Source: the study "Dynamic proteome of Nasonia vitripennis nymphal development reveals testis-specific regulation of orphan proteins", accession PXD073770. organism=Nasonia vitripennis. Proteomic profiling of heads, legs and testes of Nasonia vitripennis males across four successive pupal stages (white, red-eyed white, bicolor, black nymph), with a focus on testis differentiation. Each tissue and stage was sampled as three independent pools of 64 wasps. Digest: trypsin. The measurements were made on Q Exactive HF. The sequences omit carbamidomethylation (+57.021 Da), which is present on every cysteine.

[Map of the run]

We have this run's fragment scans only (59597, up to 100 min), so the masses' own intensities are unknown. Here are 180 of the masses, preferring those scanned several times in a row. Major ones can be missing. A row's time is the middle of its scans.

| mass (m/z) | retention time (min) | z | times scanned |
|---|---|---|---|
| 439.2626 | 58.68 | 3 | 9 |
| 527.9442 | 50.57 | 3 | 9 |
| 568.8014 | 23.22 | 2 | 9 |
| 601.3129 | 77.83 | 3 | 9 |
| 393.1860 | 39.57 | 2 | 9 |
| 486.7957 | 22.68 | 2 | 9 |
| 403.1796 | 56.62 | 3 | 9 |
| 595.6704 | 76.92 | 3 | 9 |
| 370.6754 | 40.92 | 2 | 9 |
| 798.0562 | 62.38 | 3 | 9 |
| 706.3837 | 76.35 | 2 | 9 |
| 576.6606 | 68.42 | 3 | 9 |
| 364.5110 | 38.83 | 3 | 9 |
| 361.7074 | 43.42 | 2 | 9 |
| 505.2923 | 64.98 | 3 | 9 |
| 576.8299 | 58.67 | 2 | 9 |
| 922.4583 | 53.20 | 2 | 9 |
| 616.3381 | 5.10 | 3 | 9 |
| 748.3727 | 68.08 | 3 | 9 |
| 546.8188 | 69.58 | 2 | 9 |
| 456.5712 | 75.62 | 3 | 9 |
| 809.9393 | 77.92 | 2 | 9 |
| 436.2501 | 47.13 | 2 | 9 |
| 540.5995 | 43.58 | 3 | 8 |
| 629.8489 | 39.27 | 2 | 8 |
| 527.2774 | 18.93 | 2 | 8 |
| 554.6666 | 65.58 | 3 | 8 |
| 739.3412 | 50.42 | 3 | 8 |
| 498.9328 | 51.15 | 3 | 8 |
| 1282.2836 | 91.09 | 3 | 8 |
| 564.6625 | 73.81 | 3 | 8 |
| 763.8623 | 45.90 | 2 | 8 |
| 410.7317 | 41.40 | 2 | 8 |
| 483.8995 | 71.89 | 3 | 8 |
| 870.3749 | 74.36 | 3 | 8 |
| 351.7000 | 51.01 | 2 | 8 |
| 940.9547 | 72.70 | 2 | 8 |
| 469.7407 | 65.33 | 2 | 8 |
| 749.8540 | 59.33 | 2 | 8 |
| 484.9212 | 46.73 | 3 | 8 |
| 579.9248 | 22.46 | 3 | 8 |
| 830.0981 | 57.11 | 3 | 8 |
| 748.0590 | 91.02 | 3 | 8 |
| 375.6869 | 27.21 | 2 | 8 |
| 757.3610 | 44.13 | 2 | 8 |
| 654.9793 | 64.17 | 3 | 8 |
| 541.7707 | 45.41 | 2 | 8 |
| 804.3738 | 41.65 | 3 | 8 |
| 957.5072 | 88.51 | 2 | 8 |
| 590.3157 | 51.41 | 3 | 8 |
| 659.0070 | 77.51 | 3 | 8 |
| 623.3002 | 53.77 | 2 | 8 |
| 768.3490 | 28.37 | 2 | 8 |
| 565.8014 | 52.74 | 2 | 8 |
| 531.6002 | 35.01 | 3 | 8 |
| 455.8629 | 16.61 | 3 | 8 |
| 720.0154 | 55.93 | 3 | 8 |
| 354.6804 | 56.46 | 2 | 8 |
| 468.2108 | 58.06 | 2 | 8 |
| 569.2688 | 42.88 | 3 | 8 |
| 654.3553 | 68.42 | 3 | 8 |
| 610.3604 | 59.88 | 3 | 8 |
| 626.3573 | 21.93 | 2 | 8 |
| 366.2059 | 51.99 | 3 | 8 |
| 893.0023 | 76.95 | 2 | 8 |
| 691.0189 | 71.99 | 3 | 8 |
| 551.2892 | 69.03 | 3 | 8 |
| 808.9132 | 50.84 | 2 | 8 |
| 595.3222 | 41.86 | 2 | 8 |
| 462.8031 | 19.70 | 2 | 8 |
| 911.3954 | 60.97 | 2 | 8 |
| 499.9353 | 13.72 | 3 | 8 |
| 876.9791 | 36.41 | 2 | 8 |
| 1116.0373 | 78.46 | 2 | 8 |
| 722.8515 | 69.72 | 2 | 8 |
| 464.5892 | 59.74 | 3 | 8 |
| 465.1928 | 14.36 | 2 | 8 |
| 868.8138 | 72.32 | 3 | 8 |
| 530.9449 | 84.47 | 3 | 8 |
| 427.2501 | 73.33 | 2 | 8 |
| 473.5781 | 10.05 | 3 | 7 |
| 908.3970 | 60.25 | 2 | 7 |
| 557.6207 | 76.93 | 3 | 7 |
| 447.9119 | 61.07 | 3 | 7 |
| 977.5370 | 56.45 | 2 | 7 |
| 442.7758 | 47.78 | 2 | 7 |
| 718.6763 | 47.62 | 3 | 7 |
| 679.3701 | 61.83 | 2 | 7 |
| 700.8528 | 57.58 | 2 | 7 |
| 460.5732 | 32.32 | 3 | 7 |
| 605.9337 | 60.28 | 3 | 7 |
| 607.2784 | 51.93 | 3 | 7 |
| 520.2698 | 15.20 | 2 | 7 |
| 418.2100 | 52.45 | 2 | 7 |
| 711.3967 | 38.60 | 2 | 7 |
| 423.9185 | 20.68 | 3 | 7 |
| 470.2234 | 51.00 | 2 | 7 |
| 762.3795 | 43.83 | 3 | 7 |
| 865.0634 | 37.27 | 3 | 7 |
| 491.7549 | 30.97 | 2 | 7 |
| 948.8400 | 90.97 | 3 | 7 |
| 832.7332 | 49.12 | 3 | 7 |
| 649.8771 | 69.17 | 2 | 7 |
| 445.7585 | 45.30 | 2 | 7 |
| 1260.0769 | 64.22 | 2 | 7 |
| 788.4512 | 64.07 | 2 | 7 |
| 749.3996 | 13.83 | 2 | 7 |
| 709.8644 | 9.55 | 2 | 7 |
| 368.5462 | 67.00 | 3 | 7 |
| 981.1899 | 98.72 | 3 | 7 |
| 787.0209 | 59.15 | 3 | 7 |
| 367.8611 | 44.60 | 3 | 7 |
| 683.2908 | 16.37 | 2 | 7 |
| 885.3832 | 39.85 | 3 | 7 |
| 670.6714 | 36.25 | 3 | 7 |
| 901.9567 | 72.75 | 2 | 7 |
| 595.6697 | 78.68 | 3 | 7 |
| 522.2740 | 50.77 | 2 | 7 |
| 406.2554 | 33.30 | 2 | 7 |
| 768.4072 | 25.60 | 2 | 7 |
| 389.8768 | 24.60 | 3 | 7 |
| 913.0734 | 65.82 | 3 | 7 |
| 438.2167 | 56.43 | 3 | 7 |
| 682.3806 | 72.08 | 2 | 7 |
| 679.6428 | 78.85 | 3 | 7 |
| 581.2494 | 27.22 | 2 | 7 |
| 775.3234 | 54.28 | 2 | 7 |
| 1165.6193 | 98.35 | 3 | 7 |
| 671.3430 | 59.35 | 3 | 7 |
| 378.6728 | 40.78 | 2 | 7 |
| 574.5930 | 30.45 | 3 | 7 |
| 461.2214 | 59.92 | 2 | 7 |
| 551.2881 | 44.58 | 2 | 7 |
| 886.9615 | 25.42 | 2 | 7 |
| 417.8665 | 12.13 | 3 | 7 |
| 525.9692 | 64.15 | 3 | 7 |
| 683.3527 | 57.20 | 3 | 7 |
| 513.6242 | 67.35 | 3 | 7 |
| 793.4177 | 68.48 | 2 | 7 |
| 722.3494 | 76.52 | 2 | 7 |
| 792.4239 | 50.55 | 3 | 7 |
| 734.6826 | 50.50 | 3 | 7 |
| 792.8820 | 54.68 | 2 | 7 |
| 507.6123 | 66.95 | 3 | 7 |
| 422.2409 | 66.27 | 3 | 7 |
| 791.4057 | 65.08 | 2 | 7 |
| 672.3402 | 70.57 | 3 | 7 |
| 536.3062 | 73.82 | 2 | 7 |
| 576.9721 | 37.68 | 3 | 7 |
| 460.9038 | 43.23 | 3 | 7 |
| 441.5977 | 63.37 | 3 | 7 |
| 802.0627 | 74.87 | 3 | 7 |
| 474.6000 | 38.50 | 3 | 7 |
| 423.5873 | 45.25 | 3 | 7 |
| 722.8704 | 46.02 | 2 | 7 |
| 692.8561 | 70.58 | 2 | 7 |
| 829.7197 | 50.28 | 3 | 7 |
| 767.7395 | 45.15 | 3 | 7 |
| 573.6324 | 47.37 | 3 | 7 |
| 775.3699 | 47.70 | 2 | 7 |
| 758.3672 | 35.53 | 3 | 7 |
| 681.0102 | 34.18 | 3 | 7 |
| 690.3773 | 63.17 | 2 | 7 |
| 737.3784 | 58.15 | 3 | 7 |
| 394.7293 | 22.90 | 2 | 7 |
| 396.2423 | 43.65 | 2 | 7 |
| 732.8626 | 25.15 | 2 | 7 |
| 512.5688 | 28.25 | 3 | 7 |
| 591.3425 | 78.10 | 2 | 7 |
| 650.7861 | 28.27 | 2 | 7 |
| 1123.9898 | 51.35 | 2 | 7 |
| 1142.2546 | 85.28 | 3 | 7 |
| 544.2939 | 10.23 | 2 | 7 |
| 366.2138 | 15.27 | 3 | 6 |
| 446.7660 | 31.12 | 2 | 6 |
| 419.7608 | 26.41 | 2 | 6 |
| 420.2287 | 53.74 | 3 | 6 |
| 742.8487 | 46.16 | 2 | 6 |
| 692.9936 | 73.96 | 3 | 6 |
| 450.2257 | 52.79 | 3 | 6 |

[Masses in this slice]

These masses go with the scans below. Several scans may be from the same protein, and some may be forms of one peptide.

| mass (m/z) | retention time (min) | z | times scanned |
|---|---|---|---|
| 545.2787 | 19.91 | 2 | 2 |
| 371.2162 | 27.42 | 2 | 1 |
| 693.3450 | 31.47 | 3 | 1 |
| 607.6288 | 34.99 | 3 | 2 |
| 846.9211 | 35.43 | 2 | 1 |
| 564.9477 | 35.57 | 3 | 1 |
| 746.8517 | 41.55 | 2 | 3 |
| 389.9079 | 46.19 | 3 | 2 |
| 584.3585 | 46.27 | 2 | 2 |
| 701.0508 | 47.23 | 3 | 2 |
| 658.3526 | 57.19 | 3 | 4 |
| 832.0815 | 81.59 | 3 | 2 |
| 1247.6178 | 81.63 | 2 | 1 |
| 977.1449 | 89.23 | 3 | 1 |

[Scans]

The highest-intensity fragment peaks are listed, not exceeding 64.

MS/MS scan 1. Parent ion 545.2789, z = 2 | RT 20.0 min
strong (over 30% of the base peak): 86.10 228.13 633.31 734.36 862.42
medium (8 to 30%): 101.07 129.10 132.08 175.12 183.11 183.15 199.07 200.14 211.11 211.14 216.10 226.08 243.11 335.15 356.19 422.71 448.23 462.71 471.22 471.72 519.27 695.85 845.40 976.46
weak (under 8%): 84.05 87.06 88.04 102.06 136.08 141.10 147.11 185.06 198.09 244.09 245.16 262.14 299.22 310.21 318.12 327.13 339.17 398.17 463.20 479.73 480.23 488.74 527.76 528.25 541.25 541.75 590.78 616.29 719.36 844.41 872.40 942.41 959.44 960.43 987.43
Shortlist:
1. INQTNAICR: very strong, 99%
Ions assigned:
86.10 imm. L/I
734.36 y6
862.42 y7
633.31 y5
228.13 b2
335.15 y2
519.27 y4
448.23 y3
216.10 internal TN
101.07 imm. Q
175.12 y1
243.11 internal NQ
211.11 b2-NH3
422.71 y7-H2O++
845.40 y7-NH3
976.46 y8
356.19 b3
200.14 a2
87.06 imm. N
84.05 imm. Q-NH3
339.17 b3-NH3
844.41 y7-H2O
959.44 y8-NH3
318.12 y2-NH3
616.29 y5-NH3
480.23 y8-NH3++
479.73 y8-H2O++
488.74 y8++
198.09 internal TN-H2O

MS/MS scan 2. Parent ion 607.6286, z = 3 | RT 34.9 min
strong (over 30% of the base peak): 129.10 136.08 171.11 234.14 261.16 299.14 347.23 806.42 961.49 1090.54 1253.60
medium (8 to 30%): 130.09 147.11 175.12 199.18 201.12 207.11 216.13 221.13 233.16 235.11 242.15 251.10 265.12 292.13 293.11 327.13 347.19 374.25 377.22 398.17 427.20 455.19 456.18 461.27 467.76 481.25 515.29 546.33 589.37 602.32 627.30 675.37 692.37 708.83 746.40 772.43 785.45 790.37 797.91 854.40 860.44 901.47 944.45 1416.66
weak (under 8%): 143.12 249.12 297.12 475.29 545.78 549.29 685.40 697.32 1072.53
Shortlist:
1. IGAYYYETNAEAKAEK: very strong, 99%
Ions assigned:
136.08 imm. Y
129.10 y1-H2O
171.11 b2
299.14 internal YY-CO
961.49 y9
1253.60 y11
1090.54 y10
292.13 internal GAY
242.15 b3
147.11 y1
854.40 y15++
327.13 internal YY
708.83 y12++
860.44 y8
627.30 y11++
546.33 y5
746.40 y7
790.37 y13++
207.11 internal AY-CO
455.19 internal GAYY
675.37 y6
130.09 y1-NH3
235.11 internal AY
398.17 internal AYY
456.18 internal YYE
481.25 y9++
265.12 internal YE-CO
347.19 y3
1416.66 y12
293.11 internal YE
545.78 y10++
143.12 a2
475.29 y4
1072.53 y10-H2O

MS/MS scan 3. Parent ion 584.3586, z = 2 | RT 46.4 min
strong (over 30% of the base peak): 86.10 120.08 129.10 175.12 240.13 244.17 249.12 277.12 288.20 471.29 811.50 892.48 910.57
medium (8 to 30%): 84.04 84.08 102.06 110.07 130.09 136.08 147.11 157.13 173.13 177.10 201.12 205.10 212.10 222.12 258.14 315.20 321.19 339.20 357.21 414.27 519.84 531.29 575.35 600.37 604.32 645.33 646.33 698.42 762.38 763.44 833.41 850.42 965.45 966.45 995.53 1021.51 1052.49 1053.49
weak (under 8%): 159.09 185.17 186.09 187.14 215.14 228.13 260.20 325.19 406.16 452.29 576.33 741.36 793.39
Shortlist:
1. EKVLNLPNIK: very strong, 99%
Ions assigned:
86.10 imm. L/I
129.10 y1-H2O
240.13 b2-H2O
471.29 y4
811.50 y7
910.57 y8
698.42 y6
357.21 b3
147.11 y1
339.20 b3-H2O
84.08 imm. K-NH3
575.35 p-H2O++
102.06 a1
258.14 b2
130.09 y1-NH3
519.84 y9++
84.04 imm. E-H2O
452.29 b4-H2O
325.19 internal NLP
260.20 y2

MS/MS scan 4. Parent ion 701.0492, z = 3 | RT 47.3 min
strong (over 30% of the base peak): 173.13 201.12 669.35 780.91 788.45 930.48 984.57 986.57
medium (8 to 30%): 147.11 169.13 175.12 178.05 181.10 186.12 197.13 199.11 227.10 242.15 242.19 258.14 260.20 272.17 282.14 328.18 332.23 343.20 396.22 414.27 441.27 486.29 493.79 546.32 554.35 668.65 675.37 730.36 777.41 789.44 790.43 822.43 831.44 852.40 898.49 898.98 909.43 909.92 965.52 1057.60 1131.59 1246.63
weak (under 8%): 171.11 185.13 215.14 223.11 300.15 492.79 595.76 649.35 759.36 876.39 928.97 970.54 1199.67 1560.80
Shortlist:
1. IKPTTPFGQM[Oxidation]PVLEVDGKK: very strong, 99%
Ions assigned:
984.57 y9
788.45 y7
930.48 y17++
780.91 y14++
441.27 internal VLEV
242.19 b2
282.14 internal PTT-H2O
147.11 y1
675.37 y6
332.23 y3
1131.59 y10
546.32 y5
831.44 y15++
822.43 y15-H2O++
1560.80 y14
492.79 y9++
970.54 b9
300.15 internal PTT

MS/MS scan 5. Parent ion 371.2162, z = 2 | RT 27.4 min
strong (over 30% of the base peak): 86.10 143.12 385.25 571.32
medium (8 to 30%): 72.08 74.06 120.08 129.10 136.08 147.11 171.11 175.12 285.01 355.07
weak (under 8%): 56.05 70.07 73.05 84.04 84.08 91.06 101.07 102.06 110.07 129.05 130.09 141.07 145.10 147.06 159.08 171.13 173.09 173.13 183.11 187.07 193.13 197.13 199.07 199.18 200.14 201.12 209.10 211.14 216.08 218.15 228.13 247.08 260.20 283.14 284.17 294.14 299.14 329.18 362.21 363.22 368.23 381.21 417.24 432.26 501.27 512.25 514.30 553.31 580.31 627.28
Shortlist:
1. GLGEPIR: weak, 45%
2. GLGEPLR: weak, 45%
Ions assigned for the leading candidate:
143.12 a2
86.10 imm. L/I
571.32 y5
385.25 y3
171.11 b2
175.12 y1
228.13 b3
187.07 internal GE
362.21 p-H2O++
368.23 y3-NH3
84.04 imm. E-H2O
70.07 imm. P
514.30 y4
159.08 internal GE-CO
211.14 internal PI
553.31 y5-H2O
102.06 imm. E
200.14 a3

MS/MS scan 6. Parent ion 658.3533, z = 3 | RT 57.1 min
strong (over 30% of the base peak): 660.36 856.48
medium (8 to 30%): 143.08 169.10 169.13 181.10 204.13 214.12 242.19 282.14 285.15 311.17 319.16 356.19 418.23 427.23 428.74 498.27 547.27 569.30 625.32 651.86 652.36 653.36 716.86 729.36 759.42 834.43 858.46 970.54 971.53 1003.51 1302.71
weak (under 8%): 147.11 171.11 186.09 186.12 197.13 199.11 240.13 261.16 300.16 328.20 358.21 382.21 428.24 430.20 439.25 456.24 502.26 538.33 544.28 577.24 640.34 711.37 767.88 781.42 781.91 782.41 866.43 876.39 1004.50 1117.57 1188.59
Relative to scan 4, the neutral mass is about 128.09 Da lighter. Shared peaks include that scan's b2, b9 and y1. Moved by the same mass: scan 4's y3 to 204.13 (y2 here), y5 to 418.23 (y4 here), y6 to 547.27 (y5 here), y7 to 660.36 (y6 here), y9 to 856.48 (y8 here).
Shortlist:
1. IKPTTPFGQM[Oxidation]PVLEVDGK: very strong, 99%
Ions assigned:
856.48 y8
660.36 y6
242.19 b2
204.13 y2
547.27 y5
169.13 internal PV-CO
970.54 b9
716.86 y13++
319.16 y3
282.14 internal PTT-H2O
418.23 y4
1003.51 y9
428.74 y8++
759.42 y7
834.43 y16-CH4SO++
181.10 internal PT-H2O
1117.57 b10
439.25 internal PVLE
300.16 internal PTT
577.24 internal PFGQM[Oxidation]
147.11 y1
197.13 internal PV
186.12 y2-H2O
1188.59 y11
502.26 y9++
199.11 internal PT
186.09 internal GQ
171.11 internal PT-CO
544.28 internal PTTPF
866.43 y16++

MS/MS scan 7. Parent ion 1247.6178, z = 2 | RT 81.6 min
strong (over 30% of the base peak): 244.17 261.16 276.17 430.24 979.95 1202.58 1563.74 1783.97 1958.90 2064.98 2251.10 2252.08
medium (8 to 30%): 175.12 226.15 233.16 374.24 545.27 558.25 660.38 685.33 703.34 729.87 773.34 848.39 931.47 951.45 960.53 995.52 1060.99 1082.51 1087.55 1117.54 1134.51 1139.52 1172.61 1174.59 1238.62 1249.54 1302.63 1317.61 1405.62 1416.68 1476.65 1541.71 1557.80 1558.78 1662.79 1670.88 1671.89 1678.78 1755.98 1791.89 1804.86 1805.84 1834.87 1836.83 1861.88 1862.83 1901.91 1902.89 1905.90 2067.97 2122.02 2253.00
Shortlist:
1. FILSQAGVDFVDDRVESADWPK: very strong, 99%
Ions assigned:
244.17 y2
430.24 y3
2064.98 b19
1563.74 y13
261.16 b2
1202.58 y10
2251.10 b20
1834.87 y16
1678.78 y14
1087.55 y9
233.16 a2
1905.90 y17
1117.54 y20++
226.15 y2-H2O
703.34 y6
1060.99 y19++
931.47 b9
1238.62 p-H2O++
545.27 y4
374.24 b3
685.33 y6-H2O
1791.89 b16
660.38 b6
1317.61 y11
1416.68 y12
1861.88 b17-NH3

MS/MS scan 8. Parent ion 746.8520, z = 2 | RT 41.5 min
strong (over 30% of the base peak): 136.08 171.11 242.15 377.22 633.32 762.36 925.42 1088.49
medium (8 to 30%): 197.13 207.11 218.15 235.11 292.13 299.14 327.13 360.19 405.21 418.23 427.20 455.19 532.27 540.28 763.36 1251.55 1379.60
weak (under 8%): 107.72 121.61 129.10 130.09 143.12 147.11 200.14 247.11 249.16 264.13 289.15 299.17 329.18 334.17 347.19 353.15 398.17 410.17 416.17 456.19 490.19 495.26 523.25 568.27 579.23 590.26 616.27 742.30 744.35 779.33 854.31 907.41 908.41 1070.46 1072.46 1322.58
Relative to scan 2, the neutral mass is about 328.17 Da lighter. Shared peaks include that scan's b2, b3 and y1. Shifted by that mass: scan 2's y5 to 218.15 (y2 here), y6 to 347.19 (y3 here), y7 to 418.23 (y4 here), y8 to 532.27 (y5 here), y9 to 633.32 (y6 here).
Shortlist:
1. IGAYYYETNAEAK: very strong, 99%
Ions assigned:
925.42 y8
1088.49 y9
136.08 imm. Y
171.11 b2
242.15 b3
762.36 y7
377.22 a4
633.32 y6
292.13 internal GAY
1251.55 y10
1379.60 y12
299.14 internal YY-CO
218.15 y2
327.13 internal YY
207.11 internal AY-CO
405.21 b4
455.19 internal GAYY
532.27 y5
540.28 a5
418.23 y4
235.11 internal AY
347.19 y3
744.35 y7-H2O
147.11 y1
1322.58 y11
398.17 internal AYY
129.10 y1-H2O
143.12 a2
416.17 internal ETNA
130.09 y1-NH3
329.18 y3-H2O
568.27 b5
908.41 y8-H2O iso1
907.41 y8-H2O
200.14 y2-H2O

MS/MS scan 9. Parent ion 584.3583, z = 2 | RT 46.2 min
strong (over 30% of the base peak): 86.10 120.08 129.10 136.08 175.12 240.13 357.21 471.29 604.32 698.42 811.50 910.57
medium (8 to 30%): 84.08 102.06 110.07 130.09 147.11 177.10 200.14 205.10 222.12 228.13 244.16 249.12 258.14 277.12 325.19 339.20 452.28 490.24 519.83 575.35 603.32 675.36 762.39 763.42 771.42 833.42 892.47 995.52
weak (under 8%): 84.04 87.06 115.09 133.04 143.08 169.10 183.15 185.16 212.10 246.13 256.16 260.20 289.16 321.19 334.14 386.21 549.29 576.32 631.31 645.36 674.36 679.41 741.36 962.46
Same precursor as scan 3 and at about the same time. Shared peaks include scan 3's b3, y1, y2, y4, y6, y7, y8 and y9++.
Shortlist:
1. EKVLNLPNIK: very strong, 99%
Ions assigned:
129.10 y1-H2O
240.13 b2-H2O
471.29 y4
86.10 imm. L/I
811.50 y7
910.57 y8
357.21 b3
698.42 y6
147.11 y1
84.08 imm. K-NH3
575.35 p-H2O++
339.20 b3-H2O
258.14 b2
102.06 a1
228.13 internal LN
130.09 y1-NH3
325.19 internal NLP
452.28 b4-H2O
200.14 internal LN-CO
519.83 y9++
212.10 internal PN
260.20 y2
84.04 imm. E-H2O
87.06 imm. N
679.41 b6-H2O

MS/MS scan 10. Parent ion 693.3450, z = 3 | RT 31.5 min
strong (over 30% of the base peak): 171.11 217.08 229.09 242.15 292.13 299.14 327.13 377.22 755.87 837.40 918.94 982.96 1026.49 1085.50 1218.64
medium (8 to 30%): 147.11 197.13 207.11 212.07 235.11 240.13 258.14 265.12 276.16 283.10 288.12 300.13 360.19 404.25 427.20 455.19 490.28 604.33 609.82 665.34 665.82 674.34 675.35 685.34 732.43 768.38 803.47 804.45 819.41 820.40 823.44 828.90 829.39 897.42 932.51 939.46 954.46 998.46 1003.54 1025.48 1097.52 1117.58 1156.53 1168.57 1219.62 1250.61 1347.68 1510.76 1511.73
Compared with scan 2, this peptide measures about 257.15 Da heavier. Recurring here: scan 2's b2, b3 and y1. Shifted by that mass: scan 2's y3 to 604.33 (y5 here), y4 to 732.43 (y6 here), y5 to 803.47 (y7 here), y6 to 932.51 (y8 here), y7 to 1003.54 (y9 here).
Shortlist:
1. IGAYYYETNAEAKAEKEK: strong, 90%
Ions assigned:
171.11 b2
755.87 y13++
837.40 y14++
242.15 b3
982.96 y17++
299.14 internal YY-CO
918.94 y15++
1218.64 y11
327.13 internal YY
292.13 internal GAY
674.34 y12++
1117.58 y10
1347.68 y12
604.33 y5
609.82 y11++
803.47 y7
1003.54 y9
147.11 y1
207.11 internal AY-CO
954.46 y16++
455.19 internal GAYY
258.14 y2-H2O
932.51 y8
732.43 y6
276.16 y2
404.25 y3
665.34 y12-H2O++
235.11 internal AY
665.82 y12-NH3++
Likely co-fragmented peptide: NNASTEYDLTEK [z=2] - b2 229.09, b3 300.13, y4 490.28, y7 897.42, y8 998.46, y9 1085.50, y10 1156.53

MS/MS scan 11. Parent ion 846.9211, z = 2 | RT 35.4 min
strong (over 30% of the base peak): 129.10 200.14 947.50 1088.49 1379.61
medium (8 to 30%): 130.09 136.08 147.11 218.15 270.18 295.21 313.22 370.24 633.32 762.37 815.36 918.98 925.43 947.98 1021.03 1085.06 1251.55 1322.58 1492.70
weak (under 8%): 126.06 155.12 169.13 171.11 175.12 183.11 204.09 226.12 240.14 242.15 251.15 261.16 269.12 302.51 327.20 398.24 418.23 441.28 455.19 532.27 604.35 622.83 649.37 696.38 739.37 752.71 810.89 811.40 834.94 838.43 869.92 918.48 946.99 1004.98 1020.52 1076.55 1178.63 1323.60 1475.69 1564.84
Shortlist:
1. AKIGAYYYETNAEAK selected as M+1: very strong, 99%
Ions assigned:
129.10 y1-H2O
1379.61 y12
200.14 b2
1088.49 y9
1492.70 y13
1251.55 y10
925.43 y8
218.15 y2
313.22 b3
136.08 imm. Y
147.11 y1
762.37 y7
295.21 b3-H2O
370.24 b4
130.09 y1-NH3
633.32 y6
1322.58 y11
532.27 y5
441.28 b5
171.11 internal IG
604.35 b6
183.11 b2-NH3
455.19 internal GAYY
242.15 internal IGA
418.23 y4

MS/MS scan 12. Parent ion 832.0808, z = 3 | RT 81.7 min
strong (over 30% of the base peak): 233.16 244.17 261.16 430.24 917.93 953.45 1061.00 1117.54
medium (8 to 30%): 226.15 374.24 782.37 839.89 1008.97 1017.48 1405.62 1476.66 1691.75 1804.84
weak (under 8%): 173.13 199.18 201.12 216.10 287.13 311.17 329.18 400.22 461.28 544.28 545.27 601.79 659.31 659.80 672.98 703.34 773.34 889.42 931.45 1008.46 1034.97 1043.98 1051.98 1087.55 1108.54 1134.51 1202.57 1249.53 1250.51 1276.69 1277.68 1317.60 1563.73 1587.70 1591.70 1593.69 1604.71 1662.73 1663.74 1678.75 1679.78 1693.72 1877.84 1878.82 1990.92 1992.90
Same neutral mass as scan 7, in a different charge state and at about the same time. Recurring here: that scan's y6, y9, y10, y11, y13, y14, y19++ and y20++.
Shortlist:
1. FILSQAGVDFVDDRVESADWPK: very strong, 99%
Ions assigned:
233.16 a2
261.16 b2
244.17 y2
1061.00 y19++
1117.54 y20++
953.45 y17++
917.93 y16++
430.24 y3
782.37 y13++
839.89 y14++
1008.97 y18-NH3++
1017.48 y18++
374.24 b3
226.15 y2-H2O
1202.57 y10
1087.55 y9
216.10 internal SQ
201.12 internal LS
311.17 internal LSQ-H2O
889.42 y15++
601.79 y10++
703.34 y6
329.18 internal LSQ
461.28 b4
1563.73 y13
1108.54 y20-H2O++
1008.46 y18-H2O++
287.13 internal SQA
1051.98 y19-H2O++
1317.60 y11
400.22 internal LSQA
545.27 y4
1678.75 y14
173.13 internal LS-CO
544.28 y9++
931.45 y8

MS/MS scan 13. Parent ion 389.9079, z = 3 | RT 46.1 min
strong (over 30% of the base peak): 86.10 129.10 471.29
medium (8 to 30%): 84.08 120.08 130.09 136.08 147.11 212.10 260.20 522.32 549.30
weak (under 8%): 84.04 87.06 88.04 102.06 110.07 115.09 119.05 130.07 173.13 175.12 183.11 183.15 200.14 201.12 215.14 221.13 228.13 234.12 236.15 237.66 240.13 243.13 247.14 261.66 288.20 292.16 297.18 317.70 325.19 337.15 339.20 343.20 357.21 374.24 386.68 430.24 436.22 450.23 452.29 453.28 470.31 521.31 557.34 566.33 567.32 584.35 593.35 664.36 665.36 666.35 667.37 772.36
Same neutral mass as scan 9, in a different charge state and at about the same time. The peaks in common include scan 9's b3, y1, y2 and y4.
Shortlist:
1. EKVLNLPNIK: very strong, 99%
Ions assigned:
86.10 imm. L/I
471.29 y4
129.10 y1-H2O
84.08 imm. K-NH3
147.11 y1
212.10 internal PN
260.20 y2
130.09 y1-NH3
325.19 internal NLP
374.24 y3
236.15 y4++
567.32 b5-NH3
339.20 b3-H2O
566.33 b5-H2O
240.13 b2-H2O
84.04 imm. E-H2O
87.06 imm. N
200.14 internal LN-CO
228.13 internal LN
357.21 b3
452.29 b4-H2O
102.06 a1
453.28 y4-H2O

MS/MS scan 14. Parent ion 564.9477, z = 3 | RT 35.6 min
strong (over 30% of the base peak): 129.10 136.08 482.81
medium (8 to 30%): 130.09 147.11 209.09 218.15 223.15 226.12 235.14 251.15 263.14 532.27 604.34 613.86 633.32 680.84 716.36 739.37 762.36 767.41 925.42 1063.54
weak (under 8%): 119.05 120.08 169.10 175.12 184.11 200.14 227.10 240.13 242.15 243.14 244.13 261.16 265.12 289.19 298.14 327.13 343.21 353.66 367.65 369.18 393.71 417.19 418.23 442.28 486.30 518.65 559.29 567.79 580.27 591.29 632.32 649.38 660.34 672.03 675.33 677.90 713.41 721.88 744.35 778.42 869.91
Shortlist:
1. AKIGAYYYETNAEAK selected as M+1: very strong, 99%
Ions assigned:
136.08 imm. Y
129.10 y1-H2O
633.32 y6
762.36 y7
147.11 y1
532.27 y5
767.41 b7
925.42 y8
604.34 b6
130.09 y1-NH3
218.15 y2
744.35 y7-H2O
200.14 b2
242.15 internal IGA
418.23 y4

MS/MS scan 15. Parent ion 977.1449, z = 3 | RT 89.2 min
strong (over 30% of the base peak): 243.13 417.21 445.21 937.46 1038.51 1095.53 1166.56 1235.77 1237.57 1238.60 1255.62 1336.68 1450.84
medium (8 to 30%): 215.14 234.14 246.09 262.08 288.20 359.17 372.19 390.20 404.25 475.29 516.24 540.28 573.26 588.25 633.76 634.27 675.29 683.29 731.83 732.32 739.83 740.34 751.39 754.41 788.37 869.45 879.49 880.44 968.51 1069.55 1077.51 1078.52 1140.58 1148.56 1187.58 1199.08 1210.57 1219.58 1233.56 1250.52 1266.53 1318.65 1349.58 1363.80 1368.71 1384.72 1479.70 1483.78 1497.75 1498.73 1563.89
Shortlist:
1. QYGLAGANDWENLEIDATVDTIHDLR: strong, 90%
Ions assigned:
445.21 b4-NH3
1255.62 y11
1238.60 y11-NH3
1497.75 y13
1368.71 y12
288.20 y2
1199.08 y21++
1140.58 y10
869.45 y7
516.24 b5-NH3
1069.55 y9
968.51 y8
754.41 y6
573.26 b6-NH3
540.28 y4

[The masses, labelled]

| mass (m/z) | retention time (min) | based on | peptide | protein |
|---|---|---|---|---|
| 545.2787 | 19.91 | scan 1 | INQTNAICR | glutathione transferase (A0A7M7TEH3) |
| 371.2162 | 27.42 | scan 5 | GLGEPIR (I or L uncertain) | glutathione transferase (A0A7M7TEH3) |
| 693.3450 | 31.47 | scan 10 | IGAYYYETNAEAKAEKEK | glutathione transferase (A0A7M7TEH3) |
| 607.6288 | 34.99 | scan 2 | IGAYYYETNAEAKAEK | glutathione transferase (A0A7M7TEH3) |
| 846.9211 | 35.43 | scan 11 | AKIGAYYYETNAEAK selected as M+1 | glutathione transferase (A0A7M7TEH3) |
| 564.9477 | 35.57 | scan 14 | AKIGAYYYETNAEAK selected as M+1 | glutathione transferase (A0A7M7TEH3) |
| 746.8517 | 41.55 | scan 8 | IGAYYYETNAEAK | glutathione transferase (A0A7M7TEH3) |
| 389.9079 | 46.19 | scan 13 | EKVLNLPNIK | glutathione transferase (A0A7M7TEH3) |
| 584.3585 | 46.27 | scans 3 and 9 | EKVLNLPNIK | glutathione transferase (A0A7M7TEH3) |
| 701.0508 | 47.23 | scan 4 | IKPTTPFGQM[Oxidation]PVLEVDGKK | glutathione transferase (A0A7M7TEH3) |
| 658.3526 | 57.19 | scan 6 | IKPTTPFGQM[Oxidation]PVLEVDGK | glutathione transferase (A0A7M7TEH3) |
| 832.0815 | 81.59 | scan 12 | FILSQAGVDFVDDRVESADWPK | glutathione transferase (A0A7M7TEH3) |
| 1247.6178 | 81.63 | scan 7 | FILSQAGVDFVDDRVESADWPK | glutathione transferase (A0A7M7TEH3) |
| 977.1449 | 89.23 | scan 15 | QYGLAGANDWENLEIDATVDTIHDLR | glutathione transferase (A0A7M7TEH3) |

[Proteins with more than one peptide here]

- Scans 1, 2, 3, 4, 5, 6, 7, 8, 9, 10, 11, 12, 13, 14 and 15: 11 peptides of glutathione transferase (100115470, A0A7M7TEH3). These scans cover residues 13-69, 74-119 and 182-191 of its 202 residues.